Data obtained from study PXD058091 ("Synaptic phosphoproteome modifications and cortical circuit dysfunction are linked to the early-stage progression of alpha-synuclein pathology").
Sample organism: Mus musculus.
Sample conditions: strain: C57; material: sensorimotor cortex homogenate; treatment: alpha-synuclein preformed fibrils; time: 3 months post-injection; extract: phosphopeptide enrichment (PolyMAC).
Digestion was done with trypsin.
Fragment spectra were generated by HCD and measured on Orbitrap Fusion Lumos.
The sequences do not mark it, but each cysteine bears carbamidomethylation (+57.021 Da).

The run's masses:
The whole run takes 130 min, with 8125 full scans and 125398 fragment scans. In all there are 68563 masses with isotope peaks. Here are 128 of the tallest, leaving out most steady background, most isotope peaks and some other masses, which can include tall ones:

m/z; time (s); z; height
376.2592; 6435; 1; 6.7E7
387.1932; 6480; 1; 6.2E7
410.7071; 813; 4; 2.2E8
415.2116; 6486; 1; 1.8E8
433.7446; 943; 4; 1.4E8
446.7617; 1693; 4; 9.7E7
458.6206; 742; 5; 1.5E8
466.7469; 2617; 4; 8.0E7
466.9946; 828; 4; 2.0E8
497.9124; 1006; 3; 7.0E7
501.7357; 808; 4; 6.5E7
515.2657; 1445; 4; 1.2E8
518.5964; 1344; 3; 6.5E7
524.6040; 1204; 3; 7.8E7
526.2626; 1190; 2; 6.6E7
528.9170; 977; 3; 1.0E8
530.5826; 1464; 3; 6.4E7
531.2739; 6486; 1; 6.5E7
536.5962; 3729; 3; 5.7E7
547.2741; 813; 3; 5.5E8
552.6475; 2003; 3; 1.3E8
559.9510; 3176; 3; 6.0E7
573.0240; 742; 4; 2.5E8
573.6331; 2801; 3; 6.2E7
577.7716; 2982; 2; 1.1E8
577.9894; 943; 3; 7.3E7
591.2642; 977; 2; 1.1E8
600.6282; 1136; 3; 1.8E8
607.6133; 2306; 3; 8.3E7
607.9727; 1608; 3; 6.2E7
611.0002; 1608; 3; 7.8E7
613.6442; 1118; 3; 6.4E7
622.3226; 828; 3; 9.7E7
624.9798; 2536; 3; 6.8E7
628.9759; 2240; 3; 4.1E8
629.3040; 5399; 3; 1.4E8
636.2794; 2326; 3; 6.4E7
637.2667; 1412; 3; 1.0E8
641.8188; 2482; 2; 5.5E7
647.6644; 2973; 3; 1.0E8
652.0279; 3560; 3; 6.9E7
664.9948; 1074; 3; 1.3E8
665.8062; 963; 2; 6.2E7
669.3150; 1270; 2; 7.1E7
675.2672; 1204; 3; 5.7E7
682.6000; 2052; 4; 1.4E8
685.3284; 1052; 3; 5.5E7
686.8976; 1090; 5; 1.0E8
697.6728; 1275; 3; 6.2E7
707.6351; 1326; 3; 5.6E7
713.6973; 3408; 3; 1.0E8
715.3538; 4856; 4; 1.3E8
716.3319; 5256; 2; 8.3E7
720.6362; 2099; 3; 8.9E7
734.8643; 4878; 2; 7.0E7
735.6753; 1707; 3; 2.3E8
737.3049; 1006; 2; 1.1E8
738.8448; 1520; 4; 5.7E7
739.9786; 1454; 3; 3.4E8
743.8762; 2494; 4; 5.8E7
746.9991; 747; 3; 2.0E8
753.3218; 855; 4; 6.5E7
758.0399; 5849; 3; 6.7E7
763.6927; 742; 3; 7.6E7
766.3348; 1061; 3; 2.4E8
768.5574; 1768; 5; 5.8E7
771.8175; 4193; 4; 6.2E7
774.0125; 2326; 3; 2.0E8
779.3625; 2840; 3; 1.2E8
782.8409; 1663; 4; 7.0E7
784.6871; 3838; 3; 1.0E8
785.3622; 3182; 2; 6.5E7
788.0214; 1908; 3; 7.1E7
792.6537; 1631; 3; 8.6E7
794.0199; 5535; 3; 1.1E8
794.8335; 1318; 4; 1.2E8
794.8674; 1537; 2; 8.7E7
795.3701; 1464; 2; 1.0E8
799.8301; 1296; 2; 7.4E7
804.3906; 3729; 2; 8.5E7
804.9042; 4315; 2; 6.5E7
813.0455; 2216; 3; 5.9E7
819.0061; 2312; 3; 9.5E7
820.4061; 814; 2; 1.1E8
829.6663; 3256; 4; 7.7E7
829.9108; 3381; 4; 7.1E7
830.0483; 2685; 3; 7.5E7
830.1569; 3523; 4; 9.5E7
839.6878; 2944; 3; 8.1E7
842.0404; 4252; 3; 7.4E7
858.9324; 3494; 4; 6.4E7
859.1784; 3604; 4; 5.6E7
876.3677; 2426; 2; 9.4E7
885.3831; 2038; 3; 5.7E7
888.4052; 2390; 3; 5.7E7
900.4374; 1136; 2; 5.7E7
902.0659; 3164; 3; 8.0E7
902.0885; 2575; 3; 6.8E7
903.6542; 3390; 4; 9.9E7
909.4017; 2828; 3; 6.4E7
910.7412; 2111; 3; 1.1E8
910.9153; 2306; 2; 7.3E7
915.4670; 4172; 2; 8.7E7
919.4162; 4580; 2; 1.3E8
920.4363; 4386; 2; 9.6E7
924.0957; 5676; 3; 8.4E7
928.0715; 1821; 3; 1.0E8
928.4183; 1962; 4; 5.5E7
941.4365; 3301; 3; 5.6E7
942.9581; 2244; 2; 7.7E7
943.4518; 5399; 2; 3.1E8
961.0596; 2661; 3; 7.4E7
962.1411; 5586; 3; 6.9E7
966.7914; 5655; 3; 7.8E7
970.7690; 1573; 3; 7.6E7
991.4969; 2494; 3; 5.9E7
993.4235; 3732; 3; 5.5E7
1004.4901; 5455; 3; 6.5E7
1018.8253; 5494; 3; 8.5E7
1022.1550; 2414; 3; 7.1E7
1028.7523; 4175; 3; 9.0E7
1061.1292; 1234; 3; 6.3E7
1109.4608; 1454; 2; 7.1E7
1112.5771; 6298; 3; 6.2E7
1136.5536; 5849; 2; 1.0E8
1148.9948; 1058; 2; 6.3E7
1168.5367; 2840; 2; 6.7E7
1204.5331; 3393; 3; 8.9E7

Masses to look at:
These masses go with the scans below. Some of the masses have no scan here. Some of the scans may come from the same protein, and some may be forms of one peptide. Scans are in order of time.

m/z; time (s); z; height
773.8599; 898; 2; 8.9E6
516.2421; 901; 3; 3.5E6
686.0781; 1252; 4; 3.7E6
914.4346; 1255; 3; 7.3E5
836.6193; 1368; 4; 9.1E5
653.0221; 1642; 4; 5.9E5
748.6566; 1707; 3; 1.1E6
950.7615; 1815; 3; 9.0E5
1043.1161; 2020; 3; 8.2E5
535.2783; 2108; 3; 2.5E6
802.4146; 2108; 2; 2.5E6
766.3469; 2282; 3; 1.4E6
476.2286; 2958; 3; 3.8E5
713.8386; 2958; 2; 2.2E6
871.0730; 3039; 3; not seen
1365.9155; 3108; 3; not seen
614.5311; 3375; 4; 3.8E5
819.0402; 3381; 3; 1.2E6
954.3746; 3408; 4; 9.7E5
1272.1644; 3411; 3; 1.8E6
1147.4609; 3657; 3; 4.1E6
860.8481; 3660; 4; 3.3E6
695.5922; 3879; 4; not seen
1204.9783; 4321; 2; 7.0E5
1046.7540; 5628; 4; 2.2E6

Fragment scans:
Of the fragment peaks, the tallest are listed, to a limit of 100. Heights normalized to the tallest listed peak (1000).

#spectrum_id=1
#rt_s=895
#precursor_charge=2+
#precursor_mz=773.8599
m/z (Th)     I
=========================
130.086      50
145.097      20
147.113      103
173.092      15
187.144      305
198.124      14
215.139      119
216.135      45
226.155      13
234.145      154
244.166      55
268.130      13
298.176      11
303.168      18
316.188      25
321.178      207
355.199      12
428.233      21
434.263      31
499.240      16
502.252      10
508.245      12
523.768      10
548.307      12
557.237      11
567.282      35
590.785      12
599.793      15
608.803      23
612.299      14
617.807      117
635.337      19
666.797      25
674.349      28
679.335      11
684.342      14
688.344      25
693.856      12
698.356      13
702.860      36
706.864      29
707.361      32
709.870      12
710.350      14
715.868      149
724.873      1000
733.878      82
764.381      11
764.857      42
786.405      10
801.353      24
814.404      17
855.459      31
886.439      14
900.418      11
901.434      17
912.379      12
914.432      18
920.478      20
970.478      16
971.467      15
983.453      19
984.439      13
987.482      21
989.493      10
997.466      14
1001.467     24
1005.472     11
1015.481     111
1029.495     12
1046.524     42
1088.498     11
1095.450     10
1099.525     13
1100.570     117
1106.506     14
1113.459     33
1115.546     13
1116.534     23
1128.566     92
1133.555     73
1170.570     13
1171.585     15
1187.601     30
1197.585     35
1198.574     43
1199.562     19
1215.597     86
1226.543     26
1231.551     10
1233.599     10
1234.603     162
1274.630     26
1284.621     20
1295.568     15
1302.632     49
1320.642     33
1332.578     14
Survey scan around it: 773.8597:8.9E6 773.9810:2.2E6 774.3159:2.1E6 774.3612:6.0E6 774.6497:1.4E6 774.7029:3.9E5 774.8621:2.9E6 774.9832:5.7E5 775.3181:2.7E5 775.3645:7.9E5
Likeliest peptide: TLTSGS(ph)RESNISSK
Estimated confidence: 0.98
Not ruled out: nothing close
Source protein: BTB/POZ domain-containing protein KCTD16 (Kctd16, Q5DTY9)
Ion assignments:
y1: 147.11
y2: 234.15
y3: 321.18
y4: 434.26
y5: 548.31
y6: 635.34
y7: 764.38
y8: 920.48
y12: 1332.58
y12(2+): 666.80
b2: 215.14
b3: 316.19
b8: 912.38
b10: 1113.46
b10(2+): 557.24
b11: 1226.54
y1-NH3: 130.09
y2-H2O: 216.14
y3-H2O: 303.17
y9-H3PO4: 989.49
y10-H3PO4: 1046.52
y10-H3PO4(2+): 523.77
y11-H3PO4: 1133.56
y11-H3PO4(2+): 567.28
y12-H3PO4: 1234.60
y12-H3PO4(2+): 617.81
y13-H3PO4(2+): 674.35
b3-H2O: 298.18
b8-H3PO4: 814.40
b9-H3PO4: 901.43
b10-H3PO4: 1015.48
b10-H2O: 1095.45
b10-H3PO4(2+): 508.25
b11-H3PO4: 1128.57
b12-H3PO4: 1215.60
b12-H2O: 1295.57
b13-H3PO4: 1302.63
a2: 187.14
precursor-H3PO4(2+): 724.87
precursor-H2O(2+): 764.86

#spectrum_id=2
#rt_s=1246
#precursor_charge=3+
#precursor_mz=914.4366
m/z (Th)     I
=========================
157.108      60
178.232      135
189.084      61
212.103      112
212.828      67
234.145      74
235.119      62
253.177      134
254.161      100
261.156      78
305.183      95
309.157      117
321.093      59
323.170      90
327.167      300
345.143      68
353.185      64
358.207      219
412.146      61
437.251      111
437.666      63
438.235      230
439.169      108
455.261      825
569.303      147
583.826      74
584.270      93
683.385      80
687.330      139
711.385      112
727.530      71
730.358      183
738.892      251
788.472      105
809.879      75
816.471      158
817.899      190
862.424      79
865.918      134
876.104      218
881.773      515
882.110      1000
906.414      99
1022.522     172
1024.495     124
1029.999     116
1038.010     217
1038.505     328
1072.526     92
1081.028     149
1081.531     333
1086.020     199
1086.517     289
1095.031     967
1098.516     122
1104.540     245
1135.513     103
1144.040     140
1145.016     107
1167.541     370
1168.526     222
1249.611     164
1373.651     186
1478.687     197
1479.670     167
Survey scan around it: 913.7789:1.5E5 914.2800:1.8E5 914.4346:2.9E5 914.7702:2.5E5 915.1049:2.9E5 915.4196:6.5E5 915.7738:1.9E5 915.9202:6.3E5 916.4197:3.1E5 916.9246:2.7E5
Likeliest peptide: RPNKQEESES(ph)PVDRPLTENPPNK
Estimated confidence: 0.90
Not ruled out: nothing close
Source protein: SRSF protein kinase 1 (Srpk1, O70551)
Ion assignments:
y2: 261.16
y3: 358.21
y4: 455.26
y5: 569.30
y13(2+): 738.89
b2: 254.16
b9: 1098.52
y4-H2O: 437.25
y4-NH3: 438.24
b10-H3PO4: 1167.54
b10-H3PO4(2+): 584.27
b13-H3PO4: 1478.69
b14-H3PO4(2+): 817.90
b15-H2O(2+): 906.41
b18-H3PO4(2+): 1038.01
b19-H3PO4(2+): 1095.03
b19-NH3(2+): 1135.51
precursor-H3PO4(3+): 881.77
int. PN: 212.10
int. NPP: 309.16
int. TEN: 345.14
precursor-H3PO4(3+)+i: 882.11
b18-H3PO4(2+)+i: 1038.51

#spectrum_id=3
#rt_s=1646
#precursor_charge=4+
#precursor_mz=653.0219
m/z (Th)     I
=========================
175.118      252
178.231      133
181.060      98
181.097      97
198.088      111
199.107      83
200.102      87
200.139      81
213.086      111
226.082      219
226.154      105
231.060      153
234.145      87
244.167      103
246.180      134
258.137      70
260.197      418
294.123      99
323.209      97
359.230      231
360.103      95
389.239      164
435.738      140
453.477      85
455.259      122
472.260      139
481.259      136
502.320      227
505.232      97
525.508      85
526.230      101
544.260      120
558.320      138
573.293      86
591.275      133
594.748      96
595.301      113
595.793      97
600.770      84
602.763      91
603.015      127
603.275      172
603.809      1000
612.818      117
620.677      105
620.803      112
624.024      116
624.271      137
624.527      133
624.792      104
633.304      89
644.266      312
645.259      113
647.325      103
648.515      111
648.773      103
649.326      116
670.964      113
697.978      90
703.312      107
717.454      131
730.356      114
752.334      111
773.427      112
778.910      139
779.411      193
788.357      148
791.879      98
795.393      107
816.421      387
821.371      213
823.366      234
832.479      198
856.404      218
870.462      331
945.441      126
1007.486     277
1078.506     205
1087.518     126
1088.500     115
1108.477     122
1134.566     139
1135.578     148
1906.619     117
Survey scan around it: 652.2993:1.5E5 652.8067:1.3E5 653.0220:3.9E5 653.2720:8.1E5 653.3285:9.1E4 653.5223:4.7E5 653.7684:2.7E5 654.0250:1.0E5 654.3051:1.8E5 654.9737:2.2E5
Likeliest peptide: QNGS(ph)NDSDRYSDNDEDSKIELK
Estimated confidence: 0.50
Not ruled out: QNGSNDS(ph)DRYSDNDEDSKIELK (confidence 0.20); QNGSNDSDRY(ph)SDNDEDSKIELK (confidence 0.10); QNGSNDSDRYS(ph)DNDEDSKIELK (confidence 0.05)
Localization is not certain.
Source protein: Lamina-associated polypeptide 2, isoforms beta/delta/epsilon/gamma (Tmpo, Q61029)
Ion assignments for the first candidate:
y2: 260.20
y3: 389.24
y4: 502.32
y6: 717.45
y6(2+): 359.23
y7: 832.48
y8(2+): 481.26
y10(2+): 595.79
y14(2+): 856.40
y8-H2O(2+): 472.26
b2-NH3: 226.08
precursor-H2O(4+): 648.52
precursor-NH3(4+): 648.77

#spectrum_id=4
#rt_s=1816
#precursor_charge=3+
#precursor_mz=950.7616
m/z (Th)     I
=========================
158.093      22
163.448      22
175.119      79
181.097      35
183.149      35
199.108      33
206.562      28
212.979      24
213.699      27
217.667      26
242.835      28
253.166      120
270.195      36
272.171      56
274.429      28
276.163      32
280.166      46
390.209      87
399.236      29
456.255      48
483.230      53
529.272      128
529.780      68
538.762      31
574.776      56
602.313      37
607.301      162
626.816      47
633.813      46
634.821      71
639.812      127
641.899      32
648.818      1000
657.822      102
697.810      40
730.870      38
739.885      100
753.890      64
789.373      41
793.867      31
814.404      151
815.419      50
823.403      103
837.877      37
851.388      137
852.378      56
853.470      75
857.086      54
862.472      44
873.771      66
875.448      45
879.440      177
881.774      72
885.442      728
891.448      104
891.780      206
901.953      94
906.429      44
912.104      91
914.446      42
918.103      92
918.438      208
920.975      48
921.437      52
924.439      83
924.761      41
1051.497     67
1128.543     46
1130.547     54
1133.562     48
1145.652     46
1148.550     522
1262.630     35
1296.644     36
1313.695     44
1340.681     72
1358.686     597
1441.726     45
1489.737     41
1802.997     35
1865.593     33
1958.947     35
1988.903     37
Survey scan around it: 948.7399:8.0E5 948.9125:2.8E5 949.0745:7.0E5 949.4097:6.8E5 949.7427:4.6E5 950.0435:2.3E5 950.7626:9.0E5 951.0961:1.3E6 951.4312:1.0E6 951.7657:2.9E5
Likeliest peptide: LREQGTESRSS(ph)T(ph)PLPTVSSSAENTR
Estimated confidence: 0.55
Not ruled out: LREQGTESRS(ph)ST(ph)PLPTVSSSAENTR (confidence 0.40)
Localization is not certain.
Source protein: Lamina-associated polypeptide 2, isoforms beta/delta/epsilon/gamma (Tmpo, Q61029)
Ion assignments for the first candidate:
y1: 175.12
y2: 276.16
y3: 390.21
y8: 851.39
y10: 1051.50
y11: 1148.55
y11(2+): 574.78
y13: 1358.69
b2: 270.20
b3: 399.24
b7: 814.40
b9(2+): 529.27
y1-NH3: 158.09
y11-H2O: 1130.55
y13-H2O: 1340.68
y14-H3PO4: 1441.73
b2-NH3: 253.17
b11-H3PO4(2+): 607.30
b12-H3PO4(2+): 697.81
precursor-H3PO4(3+): 918.10
precursor-H3PO4(3+)+i: 918.44

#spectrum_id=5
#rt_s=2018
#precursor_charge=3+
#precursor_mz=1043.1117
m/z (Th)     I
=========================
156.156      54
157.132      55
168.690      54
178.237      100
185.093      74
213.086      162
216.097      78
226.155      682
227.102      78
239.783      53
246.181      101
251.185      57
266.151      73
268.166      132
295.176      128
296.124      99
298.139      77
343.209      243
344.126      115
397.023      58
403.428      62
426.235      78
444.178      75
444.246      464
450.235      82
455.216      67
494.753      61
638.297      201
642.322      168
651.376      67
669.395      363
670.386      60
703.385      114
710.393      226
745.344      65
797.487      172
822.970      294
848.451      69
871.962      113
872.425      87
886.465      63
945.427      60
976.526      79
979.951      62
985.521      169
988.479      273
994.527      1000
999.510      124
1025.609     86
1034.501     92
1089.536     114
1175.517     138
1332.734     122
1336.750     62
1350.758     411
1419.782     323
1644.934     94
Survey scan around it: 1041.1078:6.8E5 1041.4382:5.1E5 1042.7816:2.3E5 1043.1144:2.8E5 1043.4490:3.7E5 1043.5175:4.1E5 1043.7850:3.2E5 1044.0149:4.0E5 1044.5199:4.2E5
Likeliest peptide: RAASETES(ph)LDQGSEPSQVSSETEPSDPAR
Estimated confidence: 0.30
Not ruled out: RAASETESLDQGS(ph)EPSQVSSETEPSDPAR (confidence 0.15); RAASETESLDQGSEPS(ph)QVSSETEPSDPAR (confidence 0.10)
Localization is not certain.
Source protein: E3 ubiquitin-protein ligase HECW2 (Hecw2, Q6I6G8), if the peptide is right
Ion assignments for the first candidate:
y3: 343.21
y6: 642.32
y11: 1175.52
b7: 745.34

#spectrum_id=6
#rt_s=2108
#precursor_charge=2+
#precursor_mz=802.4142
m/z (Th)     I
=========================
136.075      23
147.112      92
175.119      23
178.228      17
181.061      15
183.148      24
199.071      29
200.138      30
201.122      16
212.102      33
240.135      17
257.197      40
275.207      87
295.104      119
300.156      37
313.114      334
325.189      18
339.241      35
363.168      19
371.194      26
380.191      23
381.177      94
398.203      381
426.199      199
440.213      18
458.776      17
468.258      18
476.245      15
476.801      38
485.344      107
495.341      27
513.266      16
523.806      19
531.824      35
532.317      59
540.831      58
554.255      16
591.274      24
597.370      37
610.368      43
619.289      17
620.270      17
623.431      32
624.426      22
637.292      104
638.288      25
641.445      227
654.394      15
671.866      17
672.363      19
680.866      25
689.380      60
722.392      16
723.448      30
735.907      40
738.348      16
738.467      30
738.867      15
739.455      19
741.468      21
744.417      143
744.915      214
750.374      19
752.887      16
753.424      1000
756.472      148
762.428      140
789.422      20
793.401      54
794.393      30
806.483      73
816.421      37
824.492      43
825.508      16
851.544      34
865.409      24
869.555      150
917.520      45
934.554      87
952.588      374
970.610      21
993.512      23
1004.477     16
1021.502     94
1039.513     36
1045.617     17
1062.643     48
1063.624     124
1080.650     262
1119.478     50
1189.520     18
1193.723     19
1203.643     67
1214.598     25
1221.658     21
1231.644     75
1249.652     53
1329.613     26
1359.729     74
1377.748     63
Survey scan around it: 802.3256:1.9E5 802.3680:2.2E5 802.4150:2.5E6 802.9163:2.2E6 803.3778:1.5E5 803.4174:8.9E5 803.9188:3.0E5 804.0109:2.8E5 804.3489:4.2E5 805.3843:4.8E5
Likeliest peptide: (pyro)-QSNIQT(ph)LDRPIKK
Estimated confidence: 0.99
Not ruled out: nothing close
Source protein: BTB/POZ domain-containing protein KCTD16 (Kctd16, Q5DTY9)
Ion assignments:
y1: 147.11
y2: 275.21
y4: 485.34
y5: 641.45
y6: 756.47
y7: 869.56
b2: 199.07
b3: 313.11
b4: 426.20
b5: 554.26
b9: 1119.48
b11: 1329.61
y2-H2O: 257.20
y6-H2O: 738.47
y7-H2O: 851.54
y8-H3PO4: 952.59
y8-H3PO4(2+): 476.80
y9-H3PO4: 1080.65
y9-H3PO4(2+): 540.83
y10-H3PO4(2+): 597.37
y11-H3PO4(2+): 654.39
b2-H2O: 181.06
b3-H2O: 295.10
b6-H3PO4: 637.29
b7-H3PO4: 750.37
b8-H3PO4: 865.41
b9-H3PO4: 1021.50
b11-H3PO4: 1231.64
b12-H3PO4: 1359.73
a4: 398.20
precursor-H3PO4(2+): 753.42
precursor-H2O(2+): 793.40
int. PIK: 339.24
int. RPIK: 495.34

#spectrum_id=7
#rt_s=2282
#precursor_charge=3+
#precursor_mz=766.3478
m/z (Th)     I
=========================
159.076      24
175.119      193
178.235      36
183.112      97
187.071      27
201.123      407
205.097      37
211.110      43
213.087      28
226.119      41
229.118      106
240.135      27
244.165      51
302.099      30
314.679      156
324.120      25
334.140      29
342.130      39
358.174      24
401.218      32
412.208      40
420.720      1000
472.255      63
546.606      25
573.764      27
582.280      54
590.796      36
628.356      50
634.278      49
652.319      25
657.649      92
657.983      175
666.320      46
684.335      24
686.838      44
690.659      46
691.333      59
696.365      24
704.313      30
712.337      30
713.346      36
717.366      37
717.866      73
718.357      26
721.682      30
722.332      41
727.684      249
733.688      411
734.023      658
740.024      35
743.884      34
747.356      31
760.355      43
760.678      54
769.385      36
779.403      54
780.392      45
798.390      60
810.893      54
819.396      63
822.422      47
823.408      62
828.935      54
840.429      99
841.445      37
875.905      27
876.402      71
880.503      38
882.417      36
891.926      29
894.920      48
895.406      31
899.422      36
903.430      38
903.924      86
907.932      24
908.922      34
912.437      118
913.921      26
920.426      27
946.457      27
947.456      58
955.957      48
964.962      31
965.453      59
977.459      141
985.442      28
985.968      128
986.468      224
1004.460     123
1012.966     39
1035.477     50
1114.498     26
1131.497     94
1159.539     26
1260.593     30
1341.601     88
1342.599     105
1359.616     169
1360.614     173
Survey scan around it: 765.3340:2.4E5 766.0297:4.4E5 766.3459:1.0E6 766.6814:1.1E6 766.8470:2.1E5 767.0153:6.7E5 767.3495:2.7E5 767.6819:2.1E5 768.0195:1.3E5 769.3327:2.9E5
Likeliest peptide: EVFGETLNES(ph)RDPDRAPER
Estimated confidence: 0.99
Not ruled out: nothing close
Source protein: BTB/POZ domain-containing protein KCTD16 (Kctd16, Q5DTY9)
Ion assignments:
y1: 175.12
y3: 401.22
y4: 472.26
y5: 628.36
y5(2+): 314.68
y7: 840.43
y7(2+): 420.72
y11(2+): 704.31
b2: 229.12
y7-H2O: 822.42
y7-NH3: 823.41
y7-NH3(2+): 412.21
y10-H3PO4(2+): 590.80
y12-H3PO4(2+): 712.34
y14-H3PO4(2+): 819.40
y16-H3PO4(2+): 912.44
y17-H3PO4(2+): 985.97
b2-H2O: 211.11
b3-H2O: 358.17
b12-H3PO4: 1359.62
b18-H3PO4(2+): 1012.97
a2: 201.12
precursor-H3PO4(3+): 733.69
precursor-H2O(3+): 760.36
precursor-NH3(3+): 760.68
int. GE-CO: 159.08
int. GE: 187.07
int. FG: 205.10
int. DP: 213.09
int. FGE: 334.14
int. PDRAPE: 666.32
precursor-H3PO4(3+)+i: 734.02
y17-H3PO4(2+)+i: 986.47
b12-H3PO4+i: 1360.61

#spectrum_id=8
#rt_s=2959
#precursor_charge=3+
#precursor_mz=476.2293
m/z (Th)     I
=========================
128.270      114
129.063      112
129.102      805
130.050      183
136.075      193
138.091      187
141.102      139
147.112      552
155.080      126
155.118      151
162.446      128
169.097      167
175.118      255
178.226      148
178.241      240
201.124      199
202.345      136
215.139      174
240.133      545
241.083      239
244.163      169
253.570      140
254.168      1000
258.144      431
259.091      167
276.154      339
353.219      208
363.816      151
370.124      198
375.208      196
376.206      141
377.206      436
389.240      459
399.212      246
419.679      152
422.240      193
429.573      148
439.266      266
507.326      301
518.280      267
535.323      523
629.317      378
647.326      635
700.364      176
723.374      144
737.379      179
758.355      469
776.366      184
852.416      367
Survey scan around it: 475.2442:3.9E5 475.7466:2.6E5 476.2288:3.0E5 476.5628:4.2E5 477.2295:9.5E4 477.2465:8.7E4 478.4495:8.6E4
Likeliest peptide: EKLS(ph)IEEELEK
Estimated confidence: 0.99
Not ruled out: nothing close
Source protein: BTB/POZ domain-containing protein KCTD16 (Kctd16, Q5DTY9)
Ion assignments:
y1: 147.11
y2: 276.15
y3: 389.24
y4: 518.28
y5: 647.33
y6: 776.37
b2: 258.14
y1-H2O: 129.10
y5-H2O: 629.32
y6-H2O: 758.36
b2-H2O: 240.13
b3-H2O: 353.22

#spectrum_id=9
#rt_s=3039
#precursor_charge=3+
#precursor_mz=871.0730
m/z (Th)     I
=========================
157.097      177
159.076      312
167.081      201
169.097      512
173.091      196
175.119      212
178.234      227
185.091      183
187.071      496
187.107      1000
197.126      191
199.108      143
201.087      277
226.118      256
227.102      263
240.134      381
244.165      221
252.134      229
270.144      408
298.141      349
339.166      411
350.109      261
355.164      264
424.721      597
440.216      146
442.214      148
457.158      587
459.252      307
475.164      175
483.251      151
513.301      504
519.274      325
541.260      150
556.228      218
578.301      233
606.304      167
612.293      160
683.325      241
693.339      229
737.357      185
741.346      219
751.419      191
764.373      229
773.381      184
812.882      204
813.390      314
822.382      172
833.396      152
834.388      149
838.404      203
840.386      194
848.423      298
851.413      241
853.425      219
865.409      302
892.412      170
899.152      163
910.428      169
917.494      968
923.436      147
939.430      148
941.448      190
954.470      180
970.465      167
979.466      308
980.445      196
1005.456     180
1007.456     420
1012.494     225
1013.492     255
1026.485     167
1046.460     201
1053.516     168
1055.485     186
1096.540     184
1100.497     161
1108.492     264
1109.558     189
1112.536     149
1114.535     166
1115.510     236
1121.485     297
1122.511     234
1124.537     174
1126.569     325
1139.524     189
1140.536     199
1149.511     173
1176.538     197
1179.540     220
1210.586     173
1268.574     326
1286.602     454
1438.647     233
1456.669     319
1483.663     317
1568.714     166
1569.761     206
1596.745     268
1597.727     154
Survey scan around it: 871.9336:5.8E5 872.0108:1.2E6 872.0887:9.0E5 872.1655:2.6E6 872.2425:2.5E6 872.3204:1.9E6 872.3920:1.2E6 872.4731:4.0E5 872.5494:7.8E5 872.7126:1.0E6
Likeliest peptide: RQSSTFGGADGGFSAGIPS(ph)PDKVHR
Estimated confidence: 0.90
Not ruled out: nothing close
Source protein: UV radiation resistance-associated protein (Uvrag, Q8K245)
Ion assignments:
y1: 175.12
y6: 751.42
y20(2+): 1026.49
b7: 764.37
b9: 892.41
b10: 1007.46
b12: 1121.49
b13: 1268.57
b16: 1483.66
b17: 1596.75
y8-H3PO4: 917.49
y8-H3PO4(2+): 459.25
y13-NH3(2+): 737.36
b11-H2O: 1046.46
a10: 979.47
precursor-H3PO4(3+): 838.40
precursor-NH3(3+): 865.41

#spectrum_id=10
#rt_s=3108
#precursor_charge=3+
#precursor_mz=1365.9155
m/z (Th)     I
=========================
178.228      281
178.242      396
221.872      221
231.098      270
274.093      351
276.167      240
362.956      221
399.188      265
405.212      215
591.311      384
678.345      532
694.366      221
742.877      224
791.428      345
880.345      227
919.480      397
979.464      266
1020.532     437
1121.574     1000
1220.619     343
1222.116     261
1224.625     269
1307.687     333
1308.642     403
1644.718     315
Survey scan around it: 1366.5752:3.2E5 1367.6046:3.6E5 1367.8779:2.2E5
Likeliest peptide: TESVSEASTRPEGES(ph)DPEGADSSCNESVTTQLSSVETR
Estimated confidence: 0.20
Not ruled out: TESVSEAS(ph)TRPEGESDPEGADSSCNESVTTQLSSVETR (confidence 0.20); TESVS(ph)EASTRPEGESDPEGADSSCNESVTTQLSSVETR (confidence 0.15); TES(ph)VSEASTRPEGESDPEGADSSCNESVTTQLSSVETR (confidence 0.10)
Localization is not certain.
Source protein: E3 ubiquitin-protein ligase HECW2 (Hecw2, Q6I6G8), if the peptide is right
Ion assignments for the first candidate:
y2: 276.17
y3: 405.21
y5: 591.31
y6: 678.35
y7: 791.43
y8: 919.48
y9: 1020.53
y10: 1121.57
y12: 1307.69
b2: 231.10
b4-H2O: 399.19
b16-H3PO4: 1644.72

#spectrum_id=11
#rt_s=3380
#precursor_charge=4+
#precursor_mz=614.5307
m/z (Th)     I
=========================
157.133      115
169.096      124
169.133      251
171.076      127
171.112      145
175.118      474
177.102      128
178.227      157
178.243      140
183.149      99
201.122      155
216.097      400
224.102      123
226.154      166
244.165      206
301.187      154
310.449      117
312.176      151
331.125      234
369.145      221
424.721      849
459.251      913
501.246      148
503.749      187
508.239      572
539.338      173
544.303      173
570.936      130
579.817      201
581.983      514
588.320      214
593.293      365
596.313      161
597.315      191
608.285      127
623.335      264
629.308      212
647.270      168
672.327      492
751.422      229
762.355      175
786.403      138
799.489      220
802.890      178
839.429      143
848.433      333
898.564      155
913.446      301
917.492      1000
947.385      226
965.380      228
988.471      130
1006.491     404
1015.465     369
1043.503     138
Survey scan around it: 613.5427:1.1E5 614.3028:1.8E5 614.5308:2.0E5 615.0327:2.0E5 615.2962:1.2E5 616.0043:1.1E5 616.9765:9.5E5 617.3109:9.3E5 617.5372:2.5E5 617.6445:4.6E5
Against scan 9, this peptide measures about 156.10 Da lighter. Recurring here: scan 9's y1 and y6. Shifted by that mass: that scan's b12 to 965.38 (b11 here).
Likeliest peptide: QSSTFGGADGGFSAGIPS(ph)PDKVHR
Estimated confidence: 0.90
Not ruled out: nothing close
Source protein: UV radiation resistance-associated protein (Uvrag, Q8K245)
Ion assignments:
y1: 175.12
y2: 312.18
y4: 539.34
y6: 751.42
y8: 1015.47
y8(2+): 508.24
y10(2+): 593.29
y12(2+): 672.33
y15(2+): 802.89
b2: 216.10
b11: 965.38
y8-H3PO4: 917.49
y8-H3PO4(2+): 459.25
y10-H3PO4(2+): 544.30
y11-H3PO4(2+): 579.82
y12-H3PO4(2+): 623.34
b7-H2O: 647.27
b11-H2O: 947.39
int. GI: 171.11

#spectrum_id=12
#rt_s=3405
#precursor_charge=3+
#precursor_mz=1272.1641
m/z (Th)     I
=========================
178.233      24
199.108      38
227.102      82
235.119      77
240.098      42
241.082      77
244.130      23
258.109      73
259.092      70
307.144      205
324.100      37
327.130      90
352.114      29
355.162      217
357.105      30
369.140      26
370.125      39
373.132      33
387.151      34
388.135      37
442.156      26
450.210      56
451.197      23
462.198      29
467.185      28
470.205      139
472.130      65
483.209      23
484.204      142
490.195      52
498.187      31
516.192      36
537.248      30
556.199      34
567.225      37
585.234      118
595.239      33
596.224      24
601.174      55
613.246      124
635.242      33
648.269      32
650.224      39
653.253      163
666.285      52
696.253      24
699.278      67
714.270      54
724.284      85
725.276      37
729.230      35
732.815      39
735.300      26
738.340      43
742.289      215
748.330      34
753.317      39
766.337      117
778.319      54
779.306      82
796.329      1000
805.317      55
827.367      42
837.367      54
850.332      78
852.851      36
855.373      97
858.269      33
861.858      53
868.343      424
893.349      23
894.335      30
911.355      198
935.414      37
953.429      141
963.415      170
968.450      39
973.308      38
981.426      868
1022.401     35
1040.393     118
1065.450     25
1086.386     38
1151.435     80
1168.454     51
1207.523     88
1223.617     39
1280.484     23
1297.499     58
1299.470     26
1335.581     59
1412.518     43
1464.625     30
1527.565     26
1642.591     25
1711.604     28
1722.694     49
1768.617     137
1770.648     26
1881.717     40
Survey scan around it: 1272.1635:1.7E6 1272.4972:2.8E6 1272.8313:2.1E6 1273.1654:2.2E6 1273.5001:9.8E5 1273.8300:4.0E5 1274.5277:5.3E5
Likeliest peptide: GSAPHSESDIPEQEEEILGS(ph)DDDEQEDPNDYCK
Estimated confidence: 0.99
Not ruled out: nothing close
Source protein: SRSF protein kinase 1 (Srpk1, O70551)
Ion assignments:
y2: 307.14
y3: 470.21
y4: 585.23
y5: 699.28
y6: 796.33
y7: 911.36
y8: 1040.39
y9: 1168.45
y10: 1297.50
y11: 1412.52
y12: 1527.57
y13: 1642.59
b5: 450.21
b7: 666.29
b8: 753.32
b9: 868.34
b10: 981.43
b12: 1207.52
b13: 1335.58
b14: 1464.63
b14(2+): 732.82
b16: 1722.69
b16(2+): 861.86
y4-H2O: 567.23
y6-H2O: 778.32
y6-NH3: 779.31
y7-H2O: 893.35
y7-NH3: 894.34
y9-NH3: 1151.44
y10-NH3: 1280.48
y14-H3PO4: 1711.60
y15-H3PO4: 1768.62
y16-H3PO4: 1881.72
b7-H2O: 648.27
b8-H2O: 735.30
b9-H2O: 850.33
b10-H2O: 963.42
b16-H2O(2+): 852.85
a10: 953.43
int. PE-CO: 199.11
int. PE: 227.10
int. PH: 235.12
int. EQ-H2O: 240.10
int. EE-H2O: 241.08
int. EQ: 258.11
int. EE: 259.09
int. YC: 324.10
int. DPN: 327.13
int. PEQ: 355.16
int. EQE-H2O: 369.14
int. EEE-H2O: 370.13
int. DEQ: 373.13
int. EQE: 387.15
int. EEE: 388.14
int. DPND: 442.16
int. PHSE: 451.20
int. PEQE: 484.20
int. PNDY: 490.20
int. EQEE: 516.19
int. PEQEE: 613.25
int. PNDYC: 650.22
int. PHSESD: 653.25
int. PEQEEE: 742.29

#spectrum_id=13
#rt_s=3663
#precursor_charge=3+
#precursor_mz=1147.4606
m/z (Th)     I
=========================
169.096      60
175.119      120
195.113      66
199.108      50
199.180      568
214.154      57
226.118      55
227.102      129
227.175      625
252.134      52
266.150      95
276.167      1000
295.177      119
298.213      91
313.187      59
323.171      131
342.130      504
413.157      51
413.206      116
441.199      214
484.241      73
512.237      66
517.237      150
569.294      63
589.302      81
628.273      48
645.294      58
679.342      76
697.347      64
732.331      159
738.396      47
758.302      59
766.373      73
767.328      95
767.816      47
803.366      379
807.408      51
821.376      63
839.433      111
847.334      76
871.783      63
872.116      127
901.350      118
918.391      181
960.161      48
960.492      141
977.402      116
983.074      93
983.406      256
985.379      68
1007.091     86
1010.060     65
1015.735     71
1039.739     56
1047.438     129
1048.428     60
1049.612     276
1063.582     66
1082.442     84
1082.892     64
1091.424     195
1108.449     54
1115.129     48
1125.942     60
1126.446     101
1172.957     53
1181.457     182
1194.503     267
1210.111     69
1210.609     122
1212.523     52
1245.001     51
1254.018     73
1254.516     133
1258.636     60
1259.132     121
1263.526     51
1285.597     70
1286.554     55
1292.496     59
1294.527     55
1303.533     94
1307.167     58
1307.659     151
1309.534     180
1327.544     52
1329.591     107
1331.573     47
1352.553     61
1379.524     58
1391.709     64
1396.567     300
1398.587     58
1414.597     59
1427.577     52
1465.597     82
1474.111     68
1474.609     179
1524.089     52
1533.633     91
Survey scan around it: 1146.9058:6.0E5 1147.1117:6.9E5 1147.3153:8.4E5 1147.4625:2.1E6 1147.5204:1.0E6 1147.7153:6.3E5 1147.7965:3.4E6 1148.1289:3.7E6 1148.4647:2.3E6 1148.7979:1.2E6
Likeliest peptide: LLAPEDVKQS(ph)PDEFCHSDFEDASQGS(ph)DTR
Estimated confidence: 0.95
Not ruled out: nothing close
Source protein: BTB/POZ domain-containing protein KCTD16 (Kctd16, Q5DTY9)
Ion assignments:
y1: 175.12
y2: 276.17
y8: 901.35
y11: 1292.50
b2: 227.18
b3: 298.21
b7: 738.40
y5-H3PO4: 517.24
y6-H3PO4: 645.29
y7-H3PO4: 732.33
y8-H3PO4: 803.37
y9-H3PO4: 918.39
y10-H3PO4: 1047.44
y11-H3PO4: 1194.50
y12-H3PO4: 1309.53
y13-H3PO4: 1396.57
y14-H3PO4: 1533.63
y15-H3PO4(2+): 847.33
y17-H3PO4(2+): 985.38
y18-H2O(2+): 1082.89
y19-H3PO4(2+): 1091.42
y23-H3PO4(2+): 1352.55
b10-H3PO4: 1063.58
a2: 199.18
int. AP: 169.10
int. PE-CO: 199.11
int. PE: 227.10
int. PED: 342.13
int. PEDV: 441.20
int. PEDVK: 569.29
int. PEDVKQ: 697.35

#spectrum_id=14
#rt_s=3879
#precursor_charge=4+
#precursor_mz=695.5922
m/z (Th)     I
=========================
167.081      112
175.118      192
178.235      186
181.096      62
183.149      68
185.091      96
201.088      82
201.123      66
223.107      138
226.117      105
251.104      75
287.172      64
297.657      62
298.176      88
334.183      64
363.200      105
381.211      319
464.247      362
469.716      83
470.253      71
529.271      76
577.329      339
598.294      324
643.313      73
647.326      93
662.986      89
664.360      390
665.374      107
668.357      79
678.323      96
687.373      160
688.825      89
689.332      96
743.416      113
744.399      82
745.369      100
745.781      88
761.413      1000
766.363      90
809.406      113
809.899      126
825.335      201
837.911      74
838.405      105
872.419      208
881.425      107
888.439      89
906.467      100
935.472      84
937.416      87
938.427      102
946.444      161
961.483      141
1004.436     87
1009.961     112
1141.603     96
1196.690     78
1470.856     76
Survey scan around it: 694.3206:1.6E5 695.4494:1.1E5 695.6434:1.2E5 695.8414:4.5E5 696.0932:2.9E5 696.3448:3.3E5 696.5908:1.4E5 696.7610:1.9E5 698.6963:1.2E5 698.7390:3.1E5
Likeliest peptide: LRS(ph)MQELSTLHIQGSEQPSLTTSR
Estimated confidence: 0.98
Not ruled out: nothing close
Source protein: A-type voltage-gated potassium channel KCND3 (Kcnd3, Q9Z0V1)
Ion assignments:
y1: 175.12
y3: 363.20
y4: 464.25
y5: 577.33
y6: 664.36
y7: 761.41
y7(2+): 381.21
b6: 825.34
b7: 938.43
b7(2+): 469.72
b11(2+): 688.83
b12(2+): 745.37
b13(2+): 809.41
b14(2+): 837.91
b15(2+): 881.43
b17(2+): 1009.96
y6-NH3: 647.33
y7-H2O: 743.42
y7-NH3: 744.40
b4-H3PO4: 470.25
b10-H3PO4: 1141.60
b15-H2O(2+): 872.42
b16-NH3(2+): 937.42
int. PS-H2O: 167.08
int. PS: 185.09
int. LS: 201.12
int. PSL: 298.18
b11(2+)+i: 689.33
b14(2+)+i: 838.41

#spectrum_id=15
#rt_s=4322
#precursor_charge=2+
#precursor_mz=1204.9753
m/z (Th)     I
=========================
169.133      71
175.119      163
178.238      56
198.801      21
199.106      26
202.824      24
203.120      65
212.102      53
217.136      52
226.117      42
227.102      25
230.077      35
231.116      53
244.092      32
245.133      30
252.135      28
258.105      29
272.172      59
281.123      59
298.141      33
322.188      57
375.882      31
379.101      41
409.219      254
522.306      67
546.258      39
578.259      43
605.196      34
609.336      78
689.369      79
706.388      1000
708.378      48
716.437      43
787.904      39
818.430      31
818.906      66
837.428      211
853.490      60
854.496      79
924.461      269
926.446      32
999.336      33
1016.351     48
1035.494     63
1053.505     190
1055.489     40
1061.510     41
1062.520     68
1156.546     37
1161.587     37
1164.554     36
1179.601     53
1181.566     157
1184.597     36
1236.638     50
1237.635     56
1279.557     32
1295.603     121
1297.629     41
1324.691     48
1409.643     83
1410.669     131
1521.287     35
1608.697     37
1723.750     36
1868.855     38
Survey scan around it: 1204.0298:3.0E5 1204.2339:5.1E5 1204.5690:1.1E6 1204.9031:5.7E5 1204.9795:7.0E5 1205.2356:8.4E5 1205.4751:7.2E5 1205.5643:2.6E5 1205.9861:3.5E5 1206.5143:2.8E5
Likeliest peptide: LMDDNDS(ph)ENNQESMPSLSFR
Estimated confidence: 0.99
Not ruled out: nothing close
Source protein: A-type voltage-gated potassium channel KCND3 (Kcnd3, Q9Z0V1)
Ion assignments:
y1: 175.12
y2: 322.19
y3: 409.22
y4: 522.31
y5: 609.34
y6: 706.39
y7: 837.43
y8: 924.46
y9: 1053.51
y10: 1181.57
y11: 1295.60
y12: 1409.64
b2: 245.13
y6-NH3: 689.37
y9-H2O: 1035.49
b9-H3PO4: 1016.35
a2: 217.14
int. DN: 230.08
int. EN: 244.09

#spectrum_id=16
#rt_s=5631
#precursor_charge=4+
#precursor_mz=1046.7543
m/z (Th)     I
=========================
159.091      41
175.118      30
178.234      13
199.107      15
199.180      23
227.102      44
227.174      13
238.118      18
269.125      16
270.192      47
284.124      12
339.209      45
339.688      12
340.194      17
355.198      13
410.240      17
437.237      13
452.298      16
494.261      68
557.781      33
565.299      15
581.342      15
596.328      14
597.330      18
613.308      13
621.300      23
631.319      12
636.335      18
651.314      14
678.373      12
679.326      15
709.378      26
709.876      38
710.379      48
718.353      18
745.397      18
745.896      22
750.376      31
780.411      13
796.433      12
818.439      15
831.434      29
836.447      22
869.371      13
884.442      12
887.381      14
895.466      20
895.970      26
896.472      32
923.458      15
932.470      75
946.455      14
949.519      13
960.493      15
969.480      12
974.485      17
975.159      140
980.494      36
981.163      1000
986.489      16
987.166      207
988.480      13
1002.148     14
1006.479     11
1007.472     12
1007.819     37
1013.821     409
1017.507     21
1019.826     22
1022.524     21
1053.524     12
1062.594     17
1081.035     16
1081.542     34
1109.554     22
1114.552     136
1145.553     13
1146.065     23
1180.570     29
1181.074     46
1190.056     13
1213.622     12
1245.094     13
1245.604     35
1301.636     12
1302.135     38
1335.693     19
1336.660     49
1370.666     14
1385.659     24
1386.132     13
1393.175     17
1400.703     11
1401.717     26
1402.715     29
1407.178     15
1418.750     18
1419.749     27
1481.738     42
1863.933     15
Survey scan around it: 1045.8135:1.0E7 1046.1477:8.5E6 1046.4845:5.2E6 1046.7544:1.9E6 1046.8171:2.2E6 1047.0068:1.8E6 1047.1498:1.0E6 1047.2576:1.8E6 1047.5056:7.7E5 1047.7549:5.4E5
Likeliest peptide: LLPEPLQASLWS(ph)PSAVCGMTTPPTSPGNVPADLSHPYSK picked at isotope +1
Estimated confidence: 0.50
Not ruled out: LLPEPLQASLWSPSAVCGMTT(ph)PPTSPGNVPADLSHPYSK picked at isotope +1 (confidence 0.15); LLPEPLQASLWSPS(ph)AVCGMTTPPTSPGNVPADLSHPYSK picked at isotope +1 (confidence 0.10); LLPEPLQAS(ph)LWSPSAVCGMTTPPTSPGNVPADLSHPYSK picked at isotope +1 (confidence 0.05)
Localization is not certain.
Source protein: Hamartin (Tsc1, Q9EP53), if the peptide is right
Ion assignments for the first candidate:
y3(2+): 199.11
y4: 494.26
y5: 631.32
y6: 718.35
y7: 831.43
y8: 946.46
y9: 1017.51
y10: 1114.55
y10(2+): 557.78
y11: 1213.62
y14: 1481.74
y18: 1863.93
y18(2+): 932.47
b2: 227.17
y5-H2O: 613.31
y18-H2O(2+): 923.46
y19-NH3(2+): 974.49
a2: 199.18
immonium W: 159.09

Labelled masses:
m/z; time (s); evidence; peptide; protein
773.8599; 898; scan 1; TLTSGS(ph)RESNISSK; Kctd16
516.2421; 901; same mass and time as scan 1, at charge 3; TLTSGS(ph)RESNISSK; Kctd16
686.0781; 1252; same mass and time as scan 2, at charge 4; RPNKQEESES(ph)PVDRPLTENPPNK; Srpk1
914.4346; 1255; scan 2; RPNKQEESES(ph)PVDRPLTENPPNK; Srpk1
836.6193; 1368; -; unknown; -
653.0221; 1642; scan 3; QNGS(ph)NDSDRYSDNDEDSKIELK (site uncertain); Tmpo
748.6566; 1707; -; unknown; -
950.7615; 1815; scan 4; LREQGTESRSS(ph)T(ph)PLPTVSSSAENTR (site uncertain); Tmpo
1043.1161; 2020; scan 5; RAASETES(ph)LDQGSEPSQVSSETEPSDPAR (only a guess); Hecw2, if the peptide is right
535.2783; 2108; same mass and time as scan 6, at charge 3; (pyro)-QSNIQT(ph)LDRPIKK; Kctd16
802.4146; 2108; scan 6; (pyro)-QSNIQT(ph)LDRPIKK; Kctd16
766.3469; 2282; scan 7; EVFGETLNES(ph)RDPDRAPER; Kctd16
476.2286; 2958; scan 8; EKLS(ph)IEEELEK; Kctd16
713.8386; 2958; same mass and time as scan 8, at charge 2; EKLS(ph)IEEELEK; Kctd16
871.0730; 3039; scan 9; RQSSTFGGADGGFSAGIPS(ph)PDKVHR; Uvrag
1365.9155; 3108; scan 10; TESVSEASTRPEGES(ph)DPEGADSSCNESVTTQLSSVETR (only a guess); Hecw2, if the peptide is right
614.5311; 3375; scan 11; QSSTFGGADGGFSAGIPS(ph)PDKVHR; Uvrag
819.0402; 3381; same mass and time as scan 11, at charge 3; QSSTFGGADGGFSAGIPS(ph)PDKVHR; Uvrag
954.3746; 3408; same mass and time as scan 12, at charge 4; GSAPHSESDIPEQEEEILGS(ph)DDDEQEDPNDYCK; Srpk1
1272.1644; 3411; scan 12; GSAPHSESDIPEQEEEILGS(ph)DDDEQEDPNDYCK; Srpk1
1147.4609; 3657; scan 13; LLAPEDVKQS(ph)PDEFCHSDFEDASQGS(ph)DTR; Kctd16
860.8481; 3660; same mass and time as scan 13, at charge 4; LLAPEDVKQS(ph)PDEFCHSDFEDASQGS(ph)DTR; Kctd16
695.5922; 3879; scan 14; LRS(ph)MQELSTLHIQGSEQPSLTTSR; Kcnd3
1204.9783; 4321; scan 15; LMDDNDS(ph)ENNQESMPSLSFR; Kcnd3
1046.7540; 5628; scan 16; LLPEPLQASLWS(ph)PSAVCGMTTPPTSPGNVPADLSHPYSK picked at isotope +1 (uncertain); Tsc1, if the peptide is right

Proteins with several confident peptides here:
- Scans 1, 6, 7, 8 and 13: 5 peptides of BTB/POZ domain-containing protein KCTD16 (Kctd16, Q5DTY9). These scans cover residues 121-149, 203-221, 335-347, 367-380 and 386-396 of its 427 residues.
- Scans 2 and 12: 2 peptides of SRSF protein kinase 1 (Srpk1, O70551). These scans cover residues 32-64 and 302-324 of its 648 residues.
- Scans 3 and 4: 2 peptides of Lamina-associated polypeptide 2, isoforms beta/delta/epsilon/gamma (Tmpo, Q61029). These scans cover residues 148-194 of its 452 residues.
- Scans 9 and 11: 2 peptides of UV radiation resistance-associated protein (Uvrag, Q8K245). These scans cover residues 479-503 of its 698 residues.
- Scans 14 and 15: 2 peptides of A-type voltage-gated potassium channel KCND3 (Kcnd3, Q9Z0V1). These scans cover residues 147-166 and 567-590 of its 655 residues.